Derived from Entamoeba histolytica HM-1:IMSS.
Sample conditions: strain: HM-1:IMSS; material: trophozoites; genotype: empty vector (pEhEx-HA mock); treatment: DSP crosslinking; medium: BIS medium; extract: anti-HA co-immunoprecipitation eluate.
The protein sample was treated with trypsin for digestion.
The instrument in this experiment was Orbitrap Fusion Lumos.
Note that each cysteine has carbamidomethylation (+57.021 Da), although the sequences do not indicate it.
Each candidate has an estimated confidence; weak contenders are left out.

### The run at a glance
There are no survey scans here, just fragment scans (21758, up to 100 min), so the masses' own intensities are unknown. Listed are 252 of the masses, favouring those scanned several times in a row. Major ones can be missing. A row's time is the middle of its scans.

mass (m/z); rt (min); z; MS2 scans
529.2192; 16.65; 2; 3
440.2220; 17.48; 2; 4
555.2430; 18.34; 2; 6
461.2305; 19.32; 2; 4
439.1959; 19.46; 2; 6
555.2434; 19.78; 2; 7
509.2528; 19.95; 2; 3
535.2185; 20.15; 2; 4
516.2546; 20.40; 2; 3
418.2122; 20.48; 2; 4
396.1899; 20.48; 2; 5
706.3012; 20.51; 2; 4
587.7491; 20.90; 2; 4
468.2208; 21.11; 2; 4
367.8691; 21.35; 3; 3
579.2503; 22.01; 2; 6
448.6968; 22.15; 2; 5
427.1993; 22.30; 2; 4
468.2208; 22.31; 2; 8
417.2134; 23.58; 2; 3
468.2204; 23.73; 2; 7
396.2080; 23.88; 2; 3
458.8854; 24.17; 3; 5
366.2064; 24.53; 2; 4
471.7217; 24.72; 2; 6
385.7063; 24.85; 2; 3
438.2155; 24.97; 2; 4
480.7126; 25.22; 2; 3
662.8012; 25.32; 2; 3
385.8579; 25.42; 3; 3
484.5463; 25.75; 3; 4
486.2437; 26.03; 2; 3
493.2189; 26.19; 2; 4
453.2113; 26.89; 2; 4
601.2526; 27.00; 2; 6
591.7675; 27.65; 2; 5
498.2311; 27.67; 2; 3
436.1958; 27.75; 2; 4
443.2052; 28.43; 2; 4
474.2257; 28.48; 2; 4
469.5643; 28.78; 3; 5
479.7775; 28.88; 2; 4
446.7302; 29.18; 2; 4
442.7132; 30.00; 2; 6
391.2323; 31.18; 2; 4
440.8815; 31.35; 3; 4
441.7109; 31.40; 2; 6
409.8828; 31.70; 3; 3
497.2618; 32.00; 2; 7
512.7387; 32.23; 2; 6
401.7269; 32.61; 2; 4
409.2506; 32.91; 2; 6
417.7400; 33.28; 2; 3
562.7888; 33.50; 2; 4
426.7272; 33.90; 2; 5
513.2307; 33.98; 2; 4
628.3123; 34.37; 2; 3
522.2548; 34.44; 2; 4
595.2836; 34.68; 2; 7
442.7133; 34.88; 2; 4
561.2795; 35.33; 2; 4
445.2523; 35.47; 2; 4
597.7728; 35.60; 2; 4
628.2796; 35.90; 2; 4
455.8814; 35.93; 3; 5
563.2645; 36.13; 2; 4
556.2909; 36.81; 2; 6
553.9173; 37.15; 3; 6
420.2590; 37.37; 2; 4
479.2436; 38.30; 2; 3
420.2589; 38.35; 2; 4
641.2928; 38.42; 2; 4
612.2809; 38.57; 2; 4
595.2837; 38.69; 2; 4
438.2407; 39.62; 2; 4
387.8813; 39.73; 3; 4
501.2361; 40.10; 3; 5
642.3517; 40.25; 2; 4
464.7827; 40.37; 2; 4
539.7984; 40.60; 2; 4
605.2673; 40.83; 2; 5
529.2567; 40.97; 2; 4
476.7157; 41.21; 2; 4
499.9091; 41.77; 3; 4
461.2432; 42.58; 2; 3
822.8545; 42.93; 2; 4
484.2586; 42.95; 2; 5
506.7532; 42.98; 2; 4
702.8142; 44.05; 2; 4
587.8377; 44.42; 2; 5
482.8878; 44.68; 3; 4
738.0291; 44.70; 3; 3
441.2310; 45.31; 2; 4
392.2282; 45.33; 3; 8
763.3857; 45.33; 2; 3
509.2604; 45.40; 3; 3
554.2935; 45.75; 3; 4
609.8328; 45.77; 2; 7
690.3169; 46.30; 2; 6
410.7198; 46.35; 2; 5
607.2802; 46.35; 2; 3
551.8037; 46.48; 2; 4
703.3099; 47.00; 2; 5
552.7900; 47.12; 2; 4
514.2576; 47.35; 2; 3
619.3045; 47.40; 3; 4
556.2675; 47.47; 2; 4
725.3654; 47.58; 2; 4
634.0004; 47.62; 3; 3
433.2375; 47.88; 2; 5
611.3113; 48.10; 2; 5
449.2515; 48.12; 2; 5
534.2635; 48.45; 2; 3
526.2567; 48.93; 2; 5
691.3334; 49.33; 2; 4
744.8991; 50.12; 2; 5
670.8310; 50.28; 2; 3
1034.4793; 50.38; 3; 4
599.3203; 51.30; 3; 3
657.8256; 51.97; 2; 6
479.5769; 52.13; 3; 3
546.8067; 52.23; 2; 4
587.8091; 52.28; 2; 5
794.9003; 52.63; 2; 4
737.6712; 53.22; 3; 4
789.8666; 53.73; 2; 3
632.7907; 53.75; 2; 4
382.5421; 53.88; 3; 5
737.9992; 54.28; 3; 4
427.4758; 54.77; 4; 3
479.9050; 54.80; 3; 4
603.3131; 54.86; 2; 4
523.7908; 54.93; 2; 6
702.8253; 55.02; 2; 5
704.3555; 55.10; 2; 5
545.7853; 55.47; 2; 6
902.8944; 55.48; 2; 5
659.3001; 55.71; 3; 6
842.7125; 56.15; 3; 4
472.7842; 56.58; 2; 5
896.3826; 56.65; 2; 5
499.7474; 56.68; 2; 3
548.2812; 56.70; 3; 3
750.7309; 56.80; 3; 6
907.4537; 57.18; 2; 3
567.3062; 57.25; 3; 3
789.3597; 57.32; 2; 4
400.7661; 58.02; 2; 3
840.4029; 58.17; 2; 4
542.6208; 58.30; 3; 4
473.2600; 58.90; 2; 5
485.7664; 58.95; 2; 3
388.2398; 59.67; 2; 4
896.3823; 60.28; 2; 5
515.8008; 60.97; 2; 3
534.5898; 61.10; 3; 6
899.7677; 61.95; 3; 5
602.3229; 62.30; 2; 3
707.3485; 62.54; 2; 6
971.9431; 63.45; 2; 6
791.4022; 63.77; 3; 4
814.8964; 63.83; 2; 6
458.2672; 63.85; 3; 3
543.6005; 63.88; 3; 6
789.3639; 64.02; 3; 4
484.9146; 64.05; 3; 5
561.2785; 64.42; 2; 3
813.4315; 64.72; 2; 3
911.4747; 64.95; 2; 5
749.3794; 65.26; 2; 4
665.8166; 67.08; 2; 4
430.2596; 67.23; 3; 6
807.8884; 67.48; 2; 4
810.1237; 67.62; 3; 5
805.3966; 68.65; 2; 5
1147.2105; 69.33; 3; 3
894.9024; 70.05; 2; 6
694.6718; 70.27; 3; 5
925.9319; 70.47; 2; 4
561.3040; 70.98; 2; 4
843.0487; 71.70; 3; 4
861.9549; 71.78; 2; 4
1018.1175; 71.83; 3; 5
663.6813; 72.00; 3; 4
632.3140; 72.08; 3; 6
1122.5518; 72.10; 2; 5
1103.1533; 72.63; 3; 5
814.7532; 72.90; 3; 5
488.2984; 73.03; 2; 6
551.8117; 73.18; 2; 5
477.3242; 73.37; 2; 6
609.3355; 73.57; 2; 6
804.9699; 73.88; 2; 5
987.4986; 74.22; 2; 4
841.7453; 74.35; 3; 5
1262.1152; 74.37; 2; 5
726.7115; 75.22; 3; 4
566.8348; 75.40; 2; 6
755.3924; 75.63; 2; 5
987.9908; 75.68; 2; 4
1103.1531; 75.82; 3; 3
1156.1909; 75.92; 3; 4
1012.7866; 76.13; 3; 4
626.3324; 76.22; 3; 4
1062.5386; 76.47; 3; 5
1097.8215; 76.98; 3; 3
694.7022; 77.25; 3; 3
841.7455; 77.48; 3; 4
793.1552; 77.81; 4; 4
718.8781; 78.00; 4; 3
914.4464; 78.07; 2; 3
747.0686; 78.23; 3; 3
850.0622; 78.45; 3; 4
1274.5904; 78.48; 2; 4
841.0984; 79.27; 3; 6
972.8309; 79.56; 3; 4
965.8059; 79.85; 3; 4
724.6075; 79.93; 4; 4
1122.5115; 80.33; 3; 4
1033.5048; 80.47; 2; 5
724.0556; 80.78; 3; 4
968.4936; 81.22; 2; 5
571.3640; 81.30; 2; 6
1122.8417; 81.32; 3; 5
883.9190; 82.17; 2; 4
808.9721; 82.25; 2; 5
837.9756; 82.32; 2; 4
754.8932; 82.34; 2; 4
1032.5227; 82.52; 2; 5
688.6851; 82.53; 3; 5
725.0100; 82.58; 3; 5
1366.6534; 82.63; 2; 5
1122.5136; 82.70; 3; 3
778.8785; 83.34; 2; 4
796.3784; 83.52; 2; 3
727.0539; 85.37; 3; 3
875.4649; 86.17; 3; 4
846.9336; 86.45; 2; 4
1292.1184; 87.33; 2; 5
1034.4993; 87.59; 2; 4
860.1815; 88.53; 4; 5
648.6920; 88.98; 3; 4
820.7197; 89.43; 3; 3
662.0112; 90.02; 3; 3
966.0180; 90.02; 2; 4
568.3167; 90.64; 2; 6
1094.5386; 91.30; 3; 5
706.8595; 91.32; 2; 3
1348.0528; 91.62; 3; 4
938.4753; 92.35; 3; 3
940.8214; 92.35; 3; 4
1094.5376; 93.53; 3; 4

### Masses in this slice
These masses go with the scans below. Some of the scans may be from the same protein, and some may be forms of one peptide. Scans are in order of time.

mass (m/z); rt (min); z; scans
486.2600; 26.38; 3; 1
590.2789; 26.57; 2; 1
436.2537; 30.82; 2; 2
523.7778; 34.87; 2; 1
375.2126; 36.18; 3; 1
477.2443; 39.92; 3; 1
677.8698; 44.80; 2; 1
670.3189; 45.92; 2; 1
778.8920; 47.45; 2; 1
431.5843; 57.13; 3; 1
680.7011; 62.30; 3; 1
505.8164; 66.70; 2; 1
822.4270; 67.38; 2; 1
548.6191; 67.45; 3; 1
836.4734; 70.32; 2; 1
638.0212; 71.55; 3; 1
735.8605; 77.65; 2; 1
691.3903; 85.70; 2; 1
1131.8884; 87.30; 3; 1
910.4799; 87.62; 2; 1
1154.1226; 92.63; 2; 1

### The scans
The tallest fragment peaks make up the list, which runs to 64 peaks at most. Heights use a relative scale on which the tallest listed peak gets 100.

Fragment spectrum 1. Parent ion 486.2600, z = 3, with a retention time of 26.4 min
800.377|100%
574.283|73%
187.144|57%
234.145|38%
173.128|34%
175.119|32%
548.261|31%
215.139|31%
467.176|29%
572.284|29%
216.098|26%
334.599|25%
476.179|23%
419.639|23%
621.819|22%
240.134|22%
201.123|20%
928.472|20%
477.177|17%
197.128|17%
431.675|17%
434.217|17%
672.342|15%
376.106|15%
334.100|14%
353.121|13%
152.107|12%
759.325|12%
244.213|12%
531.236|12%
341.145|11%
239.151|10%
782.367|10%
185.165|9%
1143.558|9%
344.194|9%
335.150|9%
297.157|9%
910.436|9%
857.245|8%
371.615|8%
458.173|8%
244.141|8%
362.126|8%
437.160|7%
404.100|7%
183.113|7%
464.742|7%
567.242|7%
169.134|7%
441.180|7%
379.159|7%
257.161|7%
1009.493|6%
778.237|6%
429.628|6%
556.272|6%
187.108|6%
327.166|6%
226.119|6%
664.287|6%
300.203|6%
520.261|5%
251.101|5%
Top hit: LTVSQKPEPQDSK - 0.99
Protein: 19S cap proteasome S2 subunit (EHI_198010, C4MB71)
Matched peaks: 173.128 [TV-CO internal], 183.113 [TV-H2O internal], 187.108 [VS internal], 187.144 [a2], 197.128 [b2-H2O], 201.123 [TV internal], 215.139 [b2], 216.098 [SQ internal], 226.119 [PQ internal], 234.145 [y2], 257.161 [QK internal], 341.145 [PQD internal], 344.194 [SQK internal], 464.742 [y8^2], 520.261 [y9-NH3^2], 556.272 [y5-H2O], 567.242 [PEPQD internal], 572.284 [y10^2], 574.283 [y5], 621.819 [y11^2], 672.342 [y12^2], 782.367 [y7-H2O], 800.377 [y7], 928.472 [y8], 1143.558 [y10]

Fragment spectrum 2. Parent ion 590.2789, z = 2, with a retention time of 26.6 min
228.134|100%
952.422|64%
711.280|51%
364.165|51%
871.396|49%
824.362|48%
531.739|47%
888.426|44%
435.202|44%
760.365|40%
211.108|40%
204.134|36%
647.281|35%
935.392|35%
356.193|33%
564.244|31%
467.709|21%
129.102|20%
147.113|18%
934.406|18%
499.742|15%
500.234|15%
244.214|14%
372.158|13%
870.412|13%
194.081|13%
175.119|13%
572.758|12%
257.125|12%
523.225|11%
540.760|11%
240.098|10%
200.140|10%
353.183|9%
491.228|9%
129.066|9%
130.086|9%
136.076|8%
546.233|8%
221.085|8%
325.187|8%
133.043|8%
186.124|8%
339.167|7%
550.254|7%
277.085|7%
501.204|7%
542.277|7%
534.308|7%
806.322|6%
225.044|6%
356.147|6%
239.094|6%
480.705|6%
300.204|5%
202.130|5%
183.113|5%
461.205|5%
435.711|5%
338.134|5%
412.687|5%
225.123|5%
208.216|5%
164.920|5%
Top hit: VQQLM[Oxidation]EACGK - 0.99
Protein: 19S cap proteasome S2 subunit (EHI_198010, C4MB71)
Matched peaks: 129.102 [y1-H2O], 130.086 [y1-NH3], 133.043 [immonium C(cam)], 147.113 [y1], 186.124 [y2-H2O], 200.140 [a2], 204.134 [y2], 211.108 [b2-NH3], 228.134 [b2], 257.125 [QQ internal], 277.085 [M[Oxidation]E internal], 339.167 [b3-NH3], 356.147 [y6^2], 356.193 [b3], 364.165 [y3], 412.687 [y7^2], 435.202 [y4], 461.205 [LM[Oxidation]EA internal], 467.709 [y8-H2O^2], 531.739 [y9-H2O^2], 546.233 [y5-H2O], 564.244 [y5], 647.281 [y6-CH4SO], 711.280 [y6], 760.365 [y7-CH4SO], 824.362 [y7], 888.426 [y8-CH4SO], 934.406 [y8-H2O], 935.392 [y8-NH3], 952.422 [y8]

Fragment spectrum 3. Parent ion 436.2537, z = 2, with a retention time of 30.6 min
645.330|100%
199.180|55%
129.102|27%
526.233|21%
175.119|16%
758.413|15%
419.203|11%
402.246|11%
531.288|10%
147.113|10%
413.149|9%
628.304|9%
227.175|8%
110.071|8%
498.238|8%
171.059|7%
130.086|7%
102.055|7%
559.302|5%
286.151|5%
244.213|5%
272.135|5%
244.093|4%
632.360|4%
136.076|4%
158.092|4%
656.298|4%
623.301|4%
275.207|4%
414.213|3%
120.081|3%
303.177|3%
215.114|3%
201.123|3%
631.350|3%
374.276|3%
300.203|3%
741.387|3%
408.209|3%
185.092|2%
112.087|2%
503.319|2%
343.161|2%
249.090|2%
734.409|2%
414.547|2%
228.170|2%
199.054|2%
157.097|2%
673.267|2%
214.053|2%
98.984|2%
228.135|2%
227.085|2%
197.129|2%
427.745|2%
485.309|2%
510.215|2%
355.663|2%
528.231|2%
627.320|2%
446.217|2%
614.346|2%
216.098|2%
Top hit: LINEVQR - 0.99
Protein: 19S cap proteasome S2 subunit (EHI_198010, C4MB71)
Matched peaks: 102.055 [immonium E], 112.087 [immonium R-NH3], 158.092 [y1-NH3], 175.119 [y1], 199.180 [a2], 216.098 [NE-CO internal], 227.175 [b2], 228.135 [IN internal], 244.093 [NE internal], 286.151 [y2-NH3], 303.177 [y2], 343.161 [NEV internal], 402.246 [y3], 531.288 [y4], 627.320 [y5-H2O], 628.304 [y5-NH3], 645.330 [y5], 741.387 [y6-NH3], 758.413 [y6]

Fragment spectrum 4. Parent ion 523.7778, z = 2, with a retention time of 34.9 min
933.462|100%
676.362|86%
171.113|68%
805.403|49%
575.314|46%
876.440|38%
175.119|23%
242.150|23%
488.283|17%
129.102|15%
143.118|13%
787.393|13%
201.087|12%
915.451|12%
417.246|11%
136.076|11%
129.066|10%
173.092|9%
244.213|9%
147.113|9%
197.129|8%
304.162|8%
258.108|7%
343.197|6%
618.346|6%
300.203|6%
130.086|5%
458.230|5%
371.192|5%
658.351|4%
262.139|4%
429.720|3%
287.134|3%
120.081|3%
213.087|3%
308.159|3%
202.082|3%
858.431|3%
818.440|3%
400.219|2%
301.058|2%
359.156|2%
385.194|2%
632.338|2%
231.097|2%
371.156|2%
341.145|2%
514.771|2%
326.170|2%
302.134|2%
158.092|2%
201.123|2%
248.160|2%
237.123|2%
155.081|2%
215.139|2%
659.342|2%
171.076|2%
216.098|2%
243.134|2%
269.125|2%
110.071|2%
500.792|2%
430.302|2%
Top hit: LGAETSAIER - 0.99
Protein: 19S cap proteasome S2 subunit (EHI_198010, C4MB71)
Matched peaks: 129.066 [GA internal], 143.118 [a2], 158.092 [y1-NH3], 171.113 [b2], 173.092 [AE-CO internal], 175.119 [y1], 201.087 [AE internal], 213.087 [ET-H2O internal], 215.139 [IE-CO internal], 231.097 [ET internal], 242.150 [b3], 243.134 [IE internal], 258.108 [GAE internal], 287.134 [y2-NH3], 302.134 [AET internal], 304.162 [y2], 343.197 [a4], 359.156 [GAET internal], 371.192 [b4], 400.219 [y3-NH3], 417.246 [y3], 429.720 [y8-H2O^2], 458.230 [y9-H2O^2], 488.283 [y4], 514.771 [precursor-H2O^2], 575.314 [y5], 658.351 [y6-H2O], 659.342 [y6-NH3], 676.362 [y6], 787.393 [y7-H2O], 805.403 [y7], 858.431 [y8-H2O], 876.440 [y8], 915.451 [y9-H2O], 933.462 [y9]

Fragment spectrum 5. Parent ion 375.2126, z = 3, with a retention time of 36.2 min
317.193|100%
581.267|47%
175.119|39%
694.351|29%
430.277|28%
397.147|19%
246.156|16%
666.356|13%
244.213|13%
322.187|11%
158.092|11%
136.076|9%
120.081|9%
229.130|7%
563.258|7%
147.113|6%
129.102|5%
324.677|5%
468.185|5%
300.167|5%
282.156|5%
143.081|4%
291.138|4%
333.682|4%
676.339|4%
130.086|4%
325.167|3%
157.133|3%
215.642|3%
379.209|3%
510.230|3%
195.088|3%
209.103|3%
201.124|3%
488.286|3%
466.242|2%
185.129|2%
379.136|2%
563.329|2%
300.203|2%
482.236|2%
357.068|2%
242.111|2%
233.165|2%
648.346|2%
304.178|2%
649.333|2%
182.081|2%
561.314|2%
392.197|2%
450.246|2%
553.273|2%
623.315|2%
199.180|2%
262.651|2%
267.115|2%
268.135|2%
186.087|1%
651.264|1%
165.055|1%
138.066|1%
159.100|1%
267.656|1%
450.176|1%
Top hit: LAHGSDLIAAR - 0.99
Protein: 19S cap proteasome S2 subunit (EHI_198010, C4MB71)
Matched peaks: 143.081 [AA internal], 157.133 [a2], 158.092 [y1-NH3], 159.100 [y3^2], 175.119 [y1], 185.129 [b2], 195.088 [HG internal], 209.103 [AH internal], 215.642 [y4^2], 229.130 [y2-NH3], 246.156 [y2], 291.138 [b6^2], 300.167 [y3-NH3], 304.178 [b3-H2O], 317.193 [y3], 322.187 [b3], 379.209 [b4], 397.147 [HGSD internal], 430.277 [y4], 466.242 [b5], 553.273 [a6], 563.258 [b6-H2O], 581.267 [b6], 666.356 [a7], 676.339 [b7-H2O], 694.351 [b7]

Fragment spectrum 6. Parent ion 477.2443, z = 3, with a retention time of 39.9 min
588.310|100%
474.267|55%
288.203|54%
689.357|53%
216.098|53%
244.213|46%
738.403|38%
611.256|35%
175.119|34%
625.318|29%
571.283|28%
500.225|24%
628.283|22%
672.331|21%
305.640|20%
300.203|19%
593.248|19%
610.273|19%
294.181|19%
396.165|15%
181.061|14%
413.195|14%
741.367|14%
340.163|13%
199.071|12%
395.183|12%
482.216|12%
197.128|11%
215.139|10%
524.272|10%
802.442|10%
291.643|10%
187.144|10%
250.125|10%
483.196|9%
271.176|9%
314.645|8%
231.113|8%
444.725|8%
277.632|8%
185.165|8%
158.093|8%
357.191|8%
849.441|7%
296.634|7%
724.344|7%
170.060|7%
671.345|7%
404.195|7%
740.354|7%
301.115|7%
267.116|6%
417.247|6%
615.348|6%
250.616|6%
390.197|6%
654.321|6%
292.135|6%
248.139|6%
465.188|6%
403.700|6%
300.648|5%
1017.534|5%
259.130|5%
Top hit: QFHSQLTNGELR - 0.99
Protein: 19S cap proteasome S2 subunit (EHI_198010, C4MB71)
Matched peaks: 158.093 [y1-NH3], 175.119 [y1], 187.144 [LT-CO internal], 197.128 [LT-H2O internal], 215.139 [LT internal], 216.098 [SQ internal], 248.139 [a2], 250.616 [b4^2], 271.176 [y2-NH3], 288.203 [y2], 301.115 [NGE internal], 305.640 [b5-H2O^2], 314.645 [b5^2], 395.183 [b3-H2O], 396.165 [b3-NH3], 413.195 [b3], 417.247 [y3], 474.267 [y4], 482.216 [b4-H2O], 483.196 [b4-NH3], 500.225 [b4], 571.283 [y5-NH3], 588.310 [y5], 610.273 [b5-H2O], 611.256 [b5-NH3], 628.283 [b5], 671.345 [y6-H2O], 672.331 [y6-NH3], 689.357 [y6], 724.344 [b6-NH3], 741.367 [b6], 802.442 [y7], 1017.534 [y9]

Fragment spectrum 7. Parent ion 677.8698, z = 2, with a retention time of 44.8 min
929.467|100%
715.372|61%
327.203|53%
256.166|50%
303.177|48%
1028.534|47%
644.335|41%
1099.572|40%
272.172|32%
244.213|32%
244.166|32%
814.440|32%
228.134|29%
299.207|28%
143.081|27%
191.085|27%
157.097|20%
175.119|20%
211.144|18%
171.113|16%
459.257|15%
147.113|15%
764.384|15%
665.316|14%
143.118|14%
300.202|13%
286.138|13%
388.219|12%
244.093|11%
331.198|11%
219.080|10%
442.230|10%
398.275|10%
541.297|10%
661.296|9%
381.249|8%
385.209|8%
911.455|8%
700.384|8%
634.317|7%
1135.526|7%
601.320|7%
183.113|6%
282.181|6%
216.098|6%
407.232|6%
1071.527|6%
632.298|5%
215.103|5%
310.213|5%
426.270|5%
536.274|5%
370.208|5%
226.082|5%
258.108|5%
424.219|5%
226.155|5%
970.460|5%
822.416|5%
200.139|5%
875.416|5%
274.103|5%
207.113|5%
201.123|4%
Top hit: VGVAVDVAGQAGSPK - 0.99
Protein: 19S cap proteasome S2 subunit (EHI_198010, C4MB71)
Matched peaks: 143.118 [VA-CO internal], 147.113 [y1], 157.097 [b2], 171.113 [VA internal], 215.103 [VD internal], 216.098 [AGS internal], 226.155 [y2-H2O], 228.134 [GVA internal], 244.166 [y2], 256.166 [b3], 286.138 [AVD internal], 299.207 [a4], 327.203 [b4], 331.198 [y3], 370.208 [y4-H2O], 385.209 [VAVD internal], 388.219 [y4], 398.275 [a5], 426.270 [b5], 442.230 [y5-NH3], 459.257 [y5], 541.297 [b6], 644.335 [y7], 715.372 [y8], 814.440 [y9], 911.455 [y10-H2O], 929.467 [y10], 1028.534 [y11], 1099.572 [y12]

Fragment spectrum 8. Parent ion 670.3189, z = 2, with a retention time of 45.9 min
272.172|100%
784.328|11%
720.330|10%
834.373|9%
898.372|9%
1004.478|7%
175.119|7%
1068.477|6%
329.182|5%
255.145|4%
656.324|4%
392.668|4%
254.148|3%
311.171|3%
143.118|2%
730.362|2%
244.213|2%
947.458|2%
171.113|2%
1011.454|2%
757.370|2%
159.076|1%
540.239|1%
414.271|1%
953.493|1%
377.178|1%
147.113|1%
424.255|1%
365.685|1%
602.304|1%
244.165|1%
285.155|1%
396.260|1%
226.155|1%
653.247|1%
Top hit: GTIGINPM[Oxidation]YSDR - 0.99
Protein: 19S cap proteasome S2 subunit (EHI_198010, C4MB71)
Matched peaks: 159.076 [b2], 175.119 [y1], 244.165 [a3], 254.148 [b3-H2O], 285.155 [GIN internal], 311.171 [b4-H2O], 329.182 [b4], 377.178 [y3], 392.668 [y6^2], 424.255 [b5-H2O], 540.239 [y4], 720.330 [y6-CH4SO], 784.328 [y6], 834.373 [y7-CH4SO], 898.372 [y7], 947.458 [y8-CH4SO], 1004.478 [y9-CH4SO], 1011.454 [y8], 1068.477 [y9]

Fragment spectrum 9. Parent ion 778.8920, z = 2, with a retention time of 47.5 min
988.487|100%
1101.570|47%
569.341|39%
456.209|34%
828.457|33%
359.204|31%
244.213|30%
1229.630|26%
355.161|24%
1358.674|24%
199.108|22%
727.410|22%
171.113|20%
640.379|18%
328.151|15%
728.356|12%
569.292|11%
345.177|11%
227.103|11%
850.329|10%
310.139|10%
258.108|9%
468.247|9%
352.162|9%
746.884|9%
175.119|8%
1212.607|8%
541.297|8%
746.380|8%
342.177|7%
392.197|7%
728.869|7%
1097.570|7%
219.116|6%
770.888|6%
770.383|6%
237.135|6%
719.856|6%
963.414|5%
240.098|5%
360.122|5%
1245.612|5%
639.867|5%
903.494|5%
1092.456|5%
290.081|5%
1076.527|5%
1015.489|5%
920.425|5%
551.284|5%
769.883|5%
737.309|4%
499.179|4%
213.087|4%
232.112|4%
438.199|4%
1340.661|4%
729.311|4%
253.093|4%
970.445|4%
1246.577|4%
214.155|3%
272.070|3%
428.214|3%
Top hit: TPEQICTSAPLPSR - 0.99
Protein: 19S cap proteasome S2 subunit (EHI_198010, C4MB71)
Matched peaks: 171.113 [a2], 175.119 [y1], 199.108 [b2], 227.103 [PE internal], 240.098 [EQ-H2O internal], 258.108 [EQ internal], 310.139 [b3-H2O], 328.151 [b3], 342.177 [y3-NH3], 355.161 [PEQ internal], 359.204 [y3], 428.214 [a4], 438.199 [b4-H2O], 456.209 [b4], 468.247 [PEQI internal], 541.297 [a5], 551.284 [y10^2], 569.292 [b5], 569.341 [y5], 640.379 [y6], 719.856 [y13-NH3^2], 727.410 [y7], 769.883 [precursor-H2O^2], 770.383 [precursor-NH3^2], 770.888 [precursor-NH3^2 iso1], 828.457 [y8], 988.487 [y9], 1101.570 [y10], 1212.607 [y11-NH3], 1229.630 [y11], 1340.661 [y12-H2O], 1358.674 [y12]

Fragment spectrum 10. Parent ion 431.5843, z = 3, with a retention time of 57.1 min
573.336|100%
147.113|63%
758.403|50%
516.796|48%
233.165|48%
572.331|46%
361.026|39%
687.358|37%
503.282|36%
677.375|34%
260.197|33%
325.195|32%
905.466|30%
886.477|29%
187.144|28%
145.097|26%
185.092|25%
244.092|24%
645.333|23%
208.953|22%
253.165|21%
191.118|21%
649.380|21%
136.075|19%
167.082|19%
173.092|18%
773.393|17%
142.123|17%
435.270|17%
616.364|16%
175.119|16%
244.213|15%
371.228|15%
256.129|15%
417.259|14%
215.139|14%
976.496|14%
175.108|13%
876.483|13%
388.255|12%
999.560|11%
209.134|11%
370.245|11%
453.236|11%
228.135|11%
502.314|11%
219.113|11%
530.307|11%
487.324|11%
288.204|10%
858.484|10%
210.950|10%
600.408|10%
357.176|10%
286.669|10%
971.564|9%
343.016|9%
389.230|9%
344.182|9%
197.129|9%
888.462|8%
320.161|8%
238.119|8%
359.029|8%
Top hit: FIRPYLDQLK - 0.99
Protein: 19S cap proteasome S2 subunit (EHI_198010, C4MB71)
Matched peaks: 136.075 [immonium Y], 147.113 [y1], 209.134 [b3^2], 233.165 [a2], 260.197 [y2], 357.176 [LDQ internal], 370.245 [y3-H2O], 371.228 [y3-NH3], 388.255 [y3], 417.259 [b3], 503.282 [y4], 516.796 [y8^2], 530.307 [IRPY internal], 573.336 [y9^2], 616.364 [y5], 649.380 [a5], 677.375 [b5], 876.483 [y7], 888.462 [b7-NH3]

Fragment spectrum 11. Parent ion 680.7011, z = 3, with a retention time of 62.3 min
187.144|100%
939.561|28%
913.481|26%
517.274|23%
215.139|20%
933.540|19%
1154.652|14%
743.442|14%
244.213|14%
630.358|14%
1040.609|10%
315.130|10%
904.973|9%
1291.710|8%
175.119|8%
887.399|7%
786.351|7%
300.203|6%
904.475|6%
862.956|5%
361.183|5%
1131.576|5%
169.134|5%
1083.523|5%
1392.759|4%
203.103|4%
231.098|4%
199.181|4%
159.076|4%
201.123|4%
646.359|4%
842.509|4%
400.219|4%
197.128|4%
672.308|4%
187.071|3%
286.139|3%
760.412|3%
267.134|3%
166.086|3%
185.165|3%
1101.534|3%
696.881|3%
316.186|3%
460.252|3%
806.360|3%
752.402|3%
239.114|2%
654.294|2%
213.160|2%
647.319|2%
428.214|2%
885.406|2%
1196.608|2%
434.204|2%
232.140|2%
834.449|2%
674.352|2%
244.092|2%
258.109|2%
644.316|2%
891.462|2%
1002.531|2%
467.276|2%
Top hit: TITGFQTHNTPVLIGVGER - 0.99
Protein: 19S cap proteasome S2 subunit (EHI_198010, C4MB71)
Matched peaks: 159.076 [TG internal], 175.119 [y1], 185.165 [VL-CO internal], 187.071 [GE internal], 187.144 [a2], 197.128 [b2-H2O], 213.160 [VL internal], 215.139 [b2], 239.114 [TH internal], 286.139 [VGE internal], 316.186 [b3], 361.183 [y3], 434.204 [TGFQ internal], 460.252 [y4], 517.274 [y5], 630.358 [y6], 646.359 [y12^2], 696.881 [y13^2], 743.442 [y7], 752.402 [y14-NH3^2], 834.449 [y15^2], 842.509 [y8], 862.956 [y16^2], 904.475 [y17-H2O^2], 904.973 [y17-NH3^2], 913.481 [y17^2], 939.561 [y9], 1040.609 [y10], 1083.523 [b10-H2O], 1101.534 [b10], 1154.652 [y11], 1291.710 [y12], 1392.759 [y13]

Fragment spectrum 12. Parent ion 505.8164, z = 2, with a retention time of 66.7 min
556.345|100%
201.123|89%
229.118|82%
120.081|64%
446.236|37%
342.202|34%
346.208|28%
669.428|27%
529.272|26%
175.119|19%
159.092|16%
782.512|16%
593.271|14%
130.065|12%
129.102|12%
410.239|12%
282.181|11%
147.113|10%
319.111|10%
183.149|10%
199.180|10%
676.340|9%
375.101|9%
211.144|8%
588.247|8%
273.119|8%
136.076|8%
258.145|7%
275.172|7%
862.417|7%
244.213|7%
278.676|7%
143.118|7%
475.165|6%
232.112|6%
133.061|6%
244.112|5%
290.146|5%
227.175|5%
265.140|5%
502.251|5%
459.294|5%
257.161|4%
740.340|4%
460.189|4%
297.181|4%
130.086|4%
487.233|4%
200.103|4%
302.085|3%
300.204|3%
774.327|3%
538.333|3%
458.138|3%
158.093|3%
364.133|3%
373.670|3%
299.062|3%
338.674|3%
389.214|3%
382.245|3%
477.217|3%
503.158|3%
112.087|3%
Top hit: DLLIPIAQK - 0.99
Protein: 19S cap proteasome S2 subunit (EHI_198010, C4MB71)
Matched peaks: 129.102 [y1-H2O], 130.086 [y1-NH3], 147.113 [y1], 183.149 [IP-CO internal], 199.180 [LL-CO internal], 200.103 [AQ internal], 201.123 [a2], 211.144 [IP internal], 227.175 [LL internal], 229.118 [b2], 257.161 [y2-H2O], 258.145 [y2-NH3], 275.172 [y2], 278.676 [y5^2], 282.181 [PIA internal], 342.202 [b3], 346.208 [y3], 410.239 [PIAQ internal], 459.294 [y4], 556.345 [y5], 669.428 [y6], 782.512 [y7]

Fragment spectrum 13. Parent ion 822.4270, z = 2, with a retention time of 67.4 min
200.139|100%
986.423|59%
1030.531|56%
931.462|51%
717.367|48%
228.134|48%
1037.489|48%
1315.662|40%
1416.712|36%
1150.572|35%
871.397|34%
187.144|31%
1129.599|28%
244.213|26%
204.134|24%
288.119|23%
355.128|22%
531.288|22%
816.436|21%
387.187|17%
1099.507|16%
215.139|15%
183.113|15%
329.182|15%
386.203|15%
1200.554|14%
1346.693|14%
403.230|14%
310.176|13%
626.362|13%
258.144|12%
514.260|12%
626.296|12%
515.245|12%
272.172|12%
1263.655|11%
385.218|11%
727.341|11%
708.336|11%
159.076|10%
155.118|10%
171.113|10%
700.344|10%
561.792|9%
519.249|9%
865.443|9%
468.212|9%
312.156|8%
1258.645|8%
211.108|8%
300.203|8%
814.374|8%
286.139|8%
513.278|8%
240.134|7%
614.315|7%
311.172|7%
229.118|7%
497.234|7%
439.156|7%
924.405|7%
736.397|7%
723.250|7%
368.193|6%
Top hit: NLTGEVVDVWQQQK - 0.99
Protein: 19S cap proteasome S2 subunit (EHI_198010, C4MB71)
Matched peaks: 159.076 [TG internal], 187.144 [LT-CO internal], 200.139 [a2], 211.108 [b2-NH3], 215.139 [LT internal], 228.134 [b2], 229.118 [EV internal], 258.144 [y2-NH3], 286.139 [GEV internal], 288.119 [TGE internal], 311.172 [b3-H2O], 312.156 [b3-NH3], 329.182 [b3], 368.193 [b4-H2O], 385.218 [y3-H2O], 386.203 [b4], 387.187 [TGEV internal], 403.230 [y3], 497.234 [b5-H2O], 513.278 [y4-H2O], 514.260 [y4-NH3], 515.245 [b5], 531.288 [y4], 614.315 [b6], 700.344 [y5-NH3], 717.367 [y5], 816.436 [y6], 931.462 [y7], 1030.531 [y8], 1129.599 [y9], 1258.645 [y10], 1315.662 [y11], 1416.712 [y12]
Apparently also in the isolation window: IGSLEVHEGDILTIDGSTGCVYK (3+), giving 171.113 [b2], 310.176 [y2], 626.296 [y5], 727.341 [y6], 736.397 [b7], 814.374 [y7], 865.443 [b8], 871.397 [y8], 986.423 [y9], 1037.489 [b10], 1099.507 [y10], 1150.572 [b11], 1200.554 [y11], 1263.655 [b12]

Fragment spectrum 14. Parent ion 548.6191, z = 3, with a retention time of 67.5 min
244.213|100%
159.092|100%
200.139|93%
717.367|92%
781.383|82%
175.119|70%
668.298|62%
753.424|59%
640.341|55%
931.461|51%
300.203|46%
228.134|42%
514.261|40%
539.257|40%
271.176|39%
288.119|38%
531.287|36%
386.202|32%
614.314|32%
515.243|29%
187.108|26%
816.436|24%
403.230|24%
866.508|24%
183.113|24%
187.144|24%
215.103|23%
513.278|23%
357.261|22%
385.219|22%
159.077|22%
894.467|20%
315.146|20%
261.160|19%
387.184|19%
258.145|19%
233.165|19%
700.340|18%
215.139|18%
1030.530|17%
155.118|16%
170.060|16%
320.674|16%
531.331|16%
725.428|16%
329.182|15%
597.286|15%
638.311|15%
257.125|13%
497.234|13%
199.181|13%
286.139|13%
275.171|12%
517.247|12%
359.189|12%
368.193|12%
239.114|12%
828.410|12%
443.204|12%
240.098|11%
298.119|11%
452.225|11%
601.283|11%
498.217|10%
The same neutral mass as scan 13, at another charge and at about the same time. The peaks in common include scan 13's b5, b6, y3, y4, y5, y6, y7 and y8.
Top hit: NLTGEVVDVWQQQK - 0.99
Protein: 19S cap proteasome S2 subunit (EHI_198010, C4MB71)
Matched peaks: 159.092 [immonium W], 200.139 [a2], 228.134 [b2], 258.145 [y2-NH3], 275.171 [y2], 286.139 [GEV internal], 288.119 [TGE internal], 329.182 [b3], 359.189 [y5^2], 368.193 [b4-H2O], 385.219 [y3-H2O], 386.202 [b4], 387.184 [TGEV internal], 403.230 [y3], 443.204 [WQQ internal], 497.234 [b5-H2O], 498.217 [b5-NH3], 513.278 [y4-H2O], 514.261 [y4-NH3], 515.243 [b5], 531.287 [y4], 597.286 [b6-NH3], 614.314 [b6], 700.340 [y5-NH3], 717.367 [y5], 816.436 [y6], 828.410 [b8], 931.461 [y7], 1030.530 [y8]

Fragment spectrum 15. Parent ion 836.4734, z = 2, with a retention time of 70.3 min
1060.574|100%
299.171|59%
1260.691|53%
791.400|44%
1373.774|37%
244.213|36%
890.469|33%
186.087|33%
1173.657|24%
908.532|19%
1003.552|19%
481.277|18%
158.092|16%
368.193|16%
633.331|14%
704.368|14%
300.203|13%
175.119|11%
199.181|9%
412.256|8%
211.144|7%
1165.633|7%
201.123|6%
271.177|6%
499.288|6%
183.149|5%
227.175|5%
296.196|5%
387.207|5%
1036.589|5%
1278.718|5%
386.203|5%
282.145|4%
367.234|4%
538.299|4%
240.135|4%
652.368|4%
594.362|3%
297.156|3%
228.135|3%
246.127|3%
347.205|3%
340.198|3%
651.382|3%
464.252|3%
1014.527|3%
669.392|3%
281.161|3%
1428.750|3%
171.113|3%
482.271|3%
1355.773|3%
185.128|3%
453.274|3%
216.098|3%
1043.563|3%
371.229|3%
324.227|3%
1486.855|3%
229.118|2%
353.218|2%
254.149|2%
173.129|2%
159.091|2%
Top hit: NAILSIGLVSAGTQATR - 0.99
Protein: 19S cap proteasome S2 subunit (EHI_198010, C4MB71)
Matched peaks: 158.092 [a2], 171.113 [IG internal], 173.129 [LS-CO internal], 175.119 [y1], 186.087 [b2], 199.181 [IL-CO internal], 201.123 [LS internal], 216.098 [SAG internal], 227.175 [IL internal], 271.177 [a3], 281.161 [b3-H2O], 282.145 [b3-NH3], 299.171 [b3], 347.205 [y3], 371.229 [LSIG internal], 412.256 [b4], 481.277 [b5-H2O], 499.288 [b5], 594.362 [b6-H2O], 633.331 [y6], 651.382 [b7-H2O], 652.368 [b7-NH3], 669.392 [b7], 704.368 [y7], 791.400 [y8], 890.469 [y9], 1003.552 [y10], 1060.574 [y11], 1173.657 [y12], 1260.691 [y13], 1355.773 [y14-H2O], 1373.774 [y14], 1486.855 [y15]
Apparently also in the isolation window: LAPLIEQPAPLLQNR (2+), giving 185.128 [b2], 908.532 [y8], 1036.589 [y9], 1165.633 [y10], 1278.718 [y11]

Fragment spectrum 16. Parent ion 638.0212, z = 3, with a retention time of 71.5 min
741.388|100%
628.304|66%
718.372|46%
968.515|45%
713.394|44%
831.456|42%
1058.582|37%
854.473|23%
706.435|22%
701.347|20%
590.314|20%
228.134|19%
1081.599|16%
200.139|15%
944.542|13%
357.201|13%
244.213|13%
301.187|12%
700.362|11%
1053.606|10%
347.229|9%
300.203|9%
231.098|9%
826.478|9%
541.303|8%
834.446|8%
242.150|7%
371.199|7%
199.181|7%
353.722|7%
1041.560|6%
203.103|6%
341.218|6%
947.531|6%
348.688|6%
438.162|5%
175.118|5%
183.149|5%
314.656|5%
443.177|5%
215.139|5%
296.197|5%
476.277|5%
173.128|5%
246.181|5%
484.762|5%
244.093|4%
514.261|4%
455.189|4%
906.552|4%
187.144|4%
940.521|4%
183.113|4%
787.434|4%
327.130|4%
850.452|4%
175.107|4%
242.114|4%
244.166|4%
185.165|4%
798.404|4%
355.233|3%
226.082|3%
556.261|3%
Top hit: IRDENIINLIQNETVK - 0.99
Protein: 19S cap proteasome S2 subunit (EHI_198010, C4MB71)
Matched peaks: 200.139 [NI-CO internal], 203.103 [ET-CO internal], 226.082 [EN-H2O internal], 228.134 [NI internal], 231.098 [ET internal], 242.150 [IQ internal], 244.093 [EN internal], 246.181 [y2], 314.656 [b5^2], 341.218 [NII internal], 347.229 [y3], 355.233 [LIQ internal], 371.199 [b6^2], 484.762 [b8^2], 514.261 [b4], 541.303 [b9^2], 590.314 [y5], 628.304 [b5], 700.362 [y6-H2O], 701.347 [y6-NH3], 713.394 [a6], 718.372 [y6], 741.388 [b6], 826.478 [a7], 831.456 [y7], 854.473 [b7], 940.521 [a8], 944.542 [y8], 968.515 [b8], 1041.560 [y9-NH3], 1053.606 [a9], 1058.582 [y9], 1081.599 [b9]

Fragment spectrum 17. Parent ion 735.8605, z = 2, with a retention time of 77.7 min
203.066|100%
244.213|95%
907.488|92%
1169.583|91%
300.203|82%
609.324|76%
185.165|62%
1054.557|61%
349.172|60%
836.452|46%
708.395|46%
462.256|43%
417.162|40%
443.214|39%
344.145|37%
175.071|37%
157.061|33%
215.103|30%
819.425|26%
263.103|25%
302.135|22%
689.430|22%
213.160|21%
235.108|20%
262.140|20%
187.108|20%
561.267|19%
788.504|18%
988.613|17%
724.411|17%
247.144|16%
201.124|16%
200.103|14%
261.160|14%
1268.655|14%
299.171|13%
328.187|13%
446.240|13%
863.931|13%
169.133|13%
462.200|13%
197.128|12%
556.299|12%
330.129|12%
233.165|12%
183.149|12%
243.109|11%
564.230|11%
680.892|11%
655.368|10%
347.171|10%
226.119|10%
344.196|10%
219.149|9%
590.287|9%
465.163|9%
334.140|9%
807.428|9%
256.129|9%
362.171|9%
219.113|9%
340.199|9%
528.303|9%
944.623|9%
Top hit: SDVDFAQVFLSDK - 0.99
Protein: 19S cap proteasome S2 subunit (EHI_198010, C4MB71)
Matched peaks: 175.071 [a2], 187.108 [DV-CO internal], 200.103 [AQ internal], 201.124 [LS internal], 203.066 [b2], 215.103 [DV internal], 219.113 [FA internal], 219.149 [VF-CO internal], 233.165 [FL-CO internal], 235.108 [DF-CO internal], 247.144 [VF internal], 261.160 [FL internal], 262.140 [y2], 263.103 [DF internal], 299.171 [AQV internal], 302.135 [b3], 330.129 [DVD internal], 334.140 [DFA internal], 347.171 [FAQ internal], 349.172 [y3], 362.171 [VDF internal], 417.162 [b4], 446.240 [FAQV internal], 462.200 [DFAQ internal], 462.256 [y4], 564.230 [b5], 609.324 [y5], 708.395 [y6], 819.425 [y7-NH3], 836.452 [y7], 907.488 [y8], 1054.557 [y9], 1169.583 [y10], 1268.655 [y11]

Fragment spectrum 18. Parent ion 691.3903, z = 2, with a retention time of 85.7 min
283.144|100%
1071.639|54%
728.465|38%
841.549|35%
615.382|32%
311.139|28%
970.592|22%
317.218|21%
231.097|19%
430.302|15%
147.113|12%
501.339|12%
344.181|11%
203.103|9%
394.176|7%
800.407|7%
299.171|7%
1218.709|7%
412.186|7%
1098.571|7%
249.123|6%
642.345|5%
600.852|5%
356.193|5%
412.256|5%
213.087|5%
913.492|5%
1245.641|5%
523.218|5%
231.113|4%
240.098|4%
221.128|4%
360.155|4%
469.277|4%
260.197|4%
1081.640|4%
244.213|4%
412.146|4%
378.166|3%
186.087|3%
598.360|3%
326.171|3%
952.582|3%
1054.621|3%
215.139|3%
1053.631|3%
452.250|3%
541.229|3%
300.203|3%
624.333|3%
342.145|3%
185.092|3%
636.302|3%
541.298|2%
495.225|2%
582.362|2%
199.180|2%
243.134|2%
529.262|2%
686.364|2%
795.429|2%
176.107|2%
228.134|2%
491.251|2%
Top hit: YFTELINALGLK - 0.99
Protein: 19S cap proteasome S2 subunit (EHI_198010, C4MB71)
Matched peaks: 147.113 [y1], 186.087 [NA internal], 203.103 [TE-CO internal], 213.087 [TE-H2O internal], 215.139 [EL-CO internal], 221.128 [FT-CO internal], 228.134 [IN internal], 231.097 [TE internal], 231.113 [FT-H2O internal], 243.134 [EL internal], 249.123 [FT internal], 260.197 [y2], 283.144 [a2], 299.171 [INA internal], 311.139 [b2], 317.218 [y3], 326.171 [TEL-H2O internal], 344.181 [TEL internal], 356.193 [NALG internal], 360.155 [FTE-H2O internal], 378.166 [FTE internal], 394.176 [b3-H2O], 412.186 [b3], 412.256 [LINA internal], 430.302 [y4], 491.251 [FTEL internal], 501.339 [y5], 523.218 [b4-H2O], 541.229 [b4], 598.360 [y6-NH3], 600.852 [y11-H2O^2], 615.382 [y6], 636.302 [b5-H2O], 728.465 [y7], 841.549 [y8], 952.582 [y9-H2O], 970.592 [y9], 1053.631 [y10-H2O], 1054.621 [y10-NH3], 1071.639 [y10], 1218.709 [y11]

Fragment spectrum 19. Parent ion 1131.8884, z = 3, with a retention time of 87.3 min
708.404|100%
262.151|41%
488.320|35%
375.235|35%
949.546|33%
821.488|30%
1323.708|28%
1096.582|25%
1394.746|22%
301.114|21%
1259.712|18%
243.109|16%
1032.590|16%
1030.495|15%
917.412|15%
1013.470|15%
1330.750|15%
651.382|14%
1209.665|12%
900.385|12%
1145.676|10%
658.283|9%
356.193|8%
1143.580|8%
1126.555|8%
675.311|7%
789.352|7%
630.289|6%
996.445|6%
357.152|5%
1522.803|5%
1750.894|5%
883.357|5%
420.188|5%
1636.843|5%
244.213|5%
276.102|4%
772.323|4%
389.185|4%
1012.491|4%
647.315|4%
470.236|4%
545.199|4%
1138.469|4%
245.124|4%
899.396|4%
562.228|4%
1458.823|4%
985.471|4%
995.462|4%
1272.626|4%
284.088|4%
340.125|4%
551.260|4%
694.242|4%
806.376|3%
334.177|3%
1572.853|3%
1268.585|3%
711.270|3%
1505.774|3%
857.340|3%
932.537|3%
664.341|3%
Top hit: ANDFGGLNQIIEENQNNQANLM[Oxidation]QIGYLLSR - 0.99
Protein: 19S cap proteasome S2 subunit (EHI_198010, C4MB71)
Matched peaks: 243.109 [NQ internal], 245.124 [y2-NH3], 262.151 [y2], 276.102 [M[Oxidation]Q internal], 284.088 [b3-NH3], 301.114 [b3], 334.177 [IGY internal], 356.193 [LNQ internal], 357.152 [NQN internal], 375.235 [y3], 389.185 [LM[Oxidation]Q internal], 488.320 [y4], 545.199 [b6-NH3], 562.228 [b6], 647.315 [a7], 651.382 [y5], 658.283 [b7-NH3], 675.311 [b7], 708.404 [y6], 772.323 [b8-NH3], 789.352 [b8], 821.488 [y7], 899.396 [b9-H2O], 900.385 [b9-NH3], 917.412 [b9], 949.546 [y8], 1012.491 [b10-H2O], 1013.470 [b10-NH3], 1030.495 [b10], 1032.590 [y9-CH4SO], 1096.582 [y9], 1126.555 [b11-NH3], 1143.580 [b11], 1145.676 [y10-CH4SO], 1209.665 [y10], 1259.712 [y11-CH4SO], 1272.626 [b12], 1323.708 [y11], 1330.750 [y12-CH4SO], 1394.746 [y12], 1505.774 [y13-NH3], 1522.803 [y13], 1572.853 [y14-CH4SO], 1636.843 [y14], 1750.894 [y15]

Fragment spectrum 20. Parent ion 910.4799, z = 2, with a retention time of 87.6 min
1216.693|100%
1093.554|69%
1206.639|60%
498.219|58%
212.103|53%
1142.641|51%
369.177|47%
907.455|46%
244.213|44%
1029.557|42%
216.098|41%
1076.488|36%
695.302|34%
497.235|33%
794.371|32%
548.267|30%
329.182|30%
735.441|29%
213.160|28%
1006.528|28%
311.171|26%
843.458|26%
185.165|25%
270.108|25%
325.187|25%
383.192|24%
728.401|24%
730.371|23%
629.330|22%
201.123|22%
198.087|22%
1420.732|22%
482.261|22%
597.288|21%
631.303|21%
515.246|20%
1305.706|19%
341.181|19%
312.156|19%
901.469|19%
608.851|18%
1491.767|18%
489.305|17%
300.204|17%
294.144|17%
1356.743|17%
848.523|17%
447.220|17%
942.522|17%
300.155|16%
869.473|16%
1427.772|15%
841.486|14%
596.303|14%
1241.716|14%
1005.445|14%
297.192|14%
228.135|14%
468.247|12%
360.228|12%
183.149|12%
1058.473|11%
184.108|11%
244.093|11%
Top hit: QSLADVLSVLVM[Oxidation]TNGEK - 0.99
Protein: 19S cap proteasome S2 subunit (EHI_198010, C4MB71)
Matched peaks: 185.165 [VL-CO internal], 198.087 [b2-H2O], 201.123 [SL internal], 213.160 [VL internal], 216.098 [b2], 300.155 [LAD internal], 311.171 [b3-H2O], 312.156 [b3-NH3], 329.182 [b3], 383.192 [b4-NH3], 447.220 [y4], 497.235 [b5-H2O], 498.219 [b5-NH3], 515.246 [b5], 548.267 [y5], 596.303 [b6-H2O], 597.288 [b6-NH3], 631.303 [y6-CH4SO], 695.302 [y6], 730.371 [y7-CH4SO], 794.371 [y7], 843.458 [y8-CH4SO], 901.469 [precursor-H2O^2], 907.455 [y8], 942.522 [y9-CH4SO], 1006.528 [y9], 1029.557 [y10-CH4SO], 1093.554 [y10], 1142.641 [y11-CH4SO], 1206.639 [y11], 1241.716 [y12-CH4SO], 1305.706 [y12], 1356.743 [y13-CH4SO], 1420.732 [y13], 1427.772 [y14-CH4SO], 1491.767 [y14]

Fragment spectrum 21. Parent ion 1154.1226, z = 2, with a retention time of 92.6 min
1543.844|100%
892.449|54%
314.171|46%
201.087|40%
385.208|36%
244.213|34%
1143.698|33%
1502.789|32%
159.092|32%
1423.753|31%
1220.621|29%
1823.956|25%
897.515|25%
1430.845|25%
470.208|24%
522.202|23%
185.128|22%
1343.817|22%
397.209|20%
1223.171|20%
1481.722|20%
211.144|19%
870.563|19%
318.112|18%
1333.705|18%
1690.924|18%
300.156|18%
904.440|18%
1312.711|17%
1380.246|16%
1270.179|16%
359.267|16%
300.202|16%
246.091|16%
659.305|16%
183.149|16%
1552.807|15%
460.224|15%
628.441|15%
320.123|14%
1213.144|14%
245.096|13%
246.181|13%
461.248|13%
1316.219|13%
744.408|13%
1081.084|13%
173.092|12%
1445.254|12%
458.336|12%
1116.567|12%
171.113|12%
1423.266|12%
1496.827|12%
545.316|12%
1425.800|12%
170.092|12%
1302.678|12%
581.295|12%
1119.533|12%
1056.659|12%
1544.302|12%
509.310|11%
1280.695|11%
Top hit: AELAVDDYSSLSSVLEGIVLVK - 0.99
Protein: 19S cap proteasome S2 subunit (EHI_198010, C4MB71)
Matched peaks: 173.092 [a2], 201.087 [b2], 246.181 [y2], 300.156 [LEG internal], 314.171 [b3], 359.267 [y3], 385.208 [b4], 458.336 [y4], 581.295 [b6-H2O], 628.441 [y6], 870.563 [y8], 1056.659 [y10], 1143.698 [y11], 1343.817 [y13], 1430.845 [y14], 1690.924 [y16-H2O], 1823.956 [y17]

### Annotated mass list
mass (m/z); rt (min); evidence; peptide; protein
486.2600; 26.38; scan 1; LTVSQKPEPQDSK; 19S cap proteasome S2 subunit (C4MB71)
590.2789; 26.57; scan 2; VQQLM[Oxidation]EACGK; 19S cap proteasome S2 subunit (C4MB71)
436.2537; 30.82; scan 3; LINEVQR; 19S cap proteasome S2 subunit (C4MB71)
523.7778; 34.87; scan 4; LGAETSAIER; 19S cap proteasome S2 subunit (C4MB71)
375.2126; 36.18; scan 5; LAHGSDLIAAR; 19S cap proteasome S2 subunit (C4MB71)
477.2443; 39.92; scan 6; QFHSQLTNGELR; 19S cap proteasome S2 subunit (C4MB71)
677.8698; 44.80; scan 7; VGVAVDVAGQAGSPK; 19S cap proteasome S2 subunit (C4MB71)
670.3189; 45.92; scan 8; GTIGINPM[Oxidation]YSDR; 19S cap proteasome S2 subunit (C4MB71)
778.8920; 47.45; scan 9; TPEQICTSAPLPSR; 19S cap proteasome S2 subunit (C4MB71)
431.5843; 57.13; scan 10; FIRPYLDQLK; 19S cap proteasome S2 subunit (C4MB71)
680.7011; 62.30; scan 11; TITGFQTHNTPVLIGVGER; 19S cap proteasome S2 subunit (C4MB71)
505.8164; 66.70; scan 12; DLLIPIAQK; 19S cap proteasome S2 subunit (C4MB71)
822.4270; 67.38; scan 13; NLTGEVVDVWQQQK; 19S cap proteasome S2 subunit (C4MB71)
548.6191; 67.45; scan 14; NLTGEVVDVWQQQK; 19S cap proteasome S2 subunit (C4MB71)
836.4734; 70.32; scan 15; NAILSIGLVSAGTQATR; 19S cap proteasome S2 subunit (C4MB71)
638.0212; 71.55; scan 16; IRDENIINLIQNETVK; 19S cap proteasome S2 subunit (C4MB71)
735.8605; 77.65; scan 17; SDVDFAQVFLSDK; 19S cap proteasome S2 subunit (C4MB71)
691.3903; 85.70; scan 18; YFTELINALGLK; 19S cap proteasome S2 subunit (C4MB71)
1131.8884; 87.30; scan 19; ANDFGGLNQIIEENQNNQANLM[Oxidation]QIGYLLSR; 19S cap proteasome S2 subunit (C4MB71)
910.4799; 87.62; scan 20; QSLADVLSVLVM[Oxidation]TNGEK; 19S cap proteasome S2 subunit (C4MB71)
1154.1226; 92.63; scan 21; AELAVDDYSSLSSVLEGIVLVK; 19S cap proteasome S2 subunit (C4MB71)

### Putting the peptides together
- Scans 1, 2, 3, 4, 5, 6, 7, 8, 9, 10, 11, 12, 13, 14, 15, 16, 17, 18, 19, 20 and 21: 20 peptides of 19S cap proteasome S2 subunit (EHI_198010, C4MB71). These scans cover residues 65-103, 128-150, 232-277, 288-299, 303-329, 415-437, 571-580, 614-620, 653-680, 714-725 and 786-841 of its 843 residues.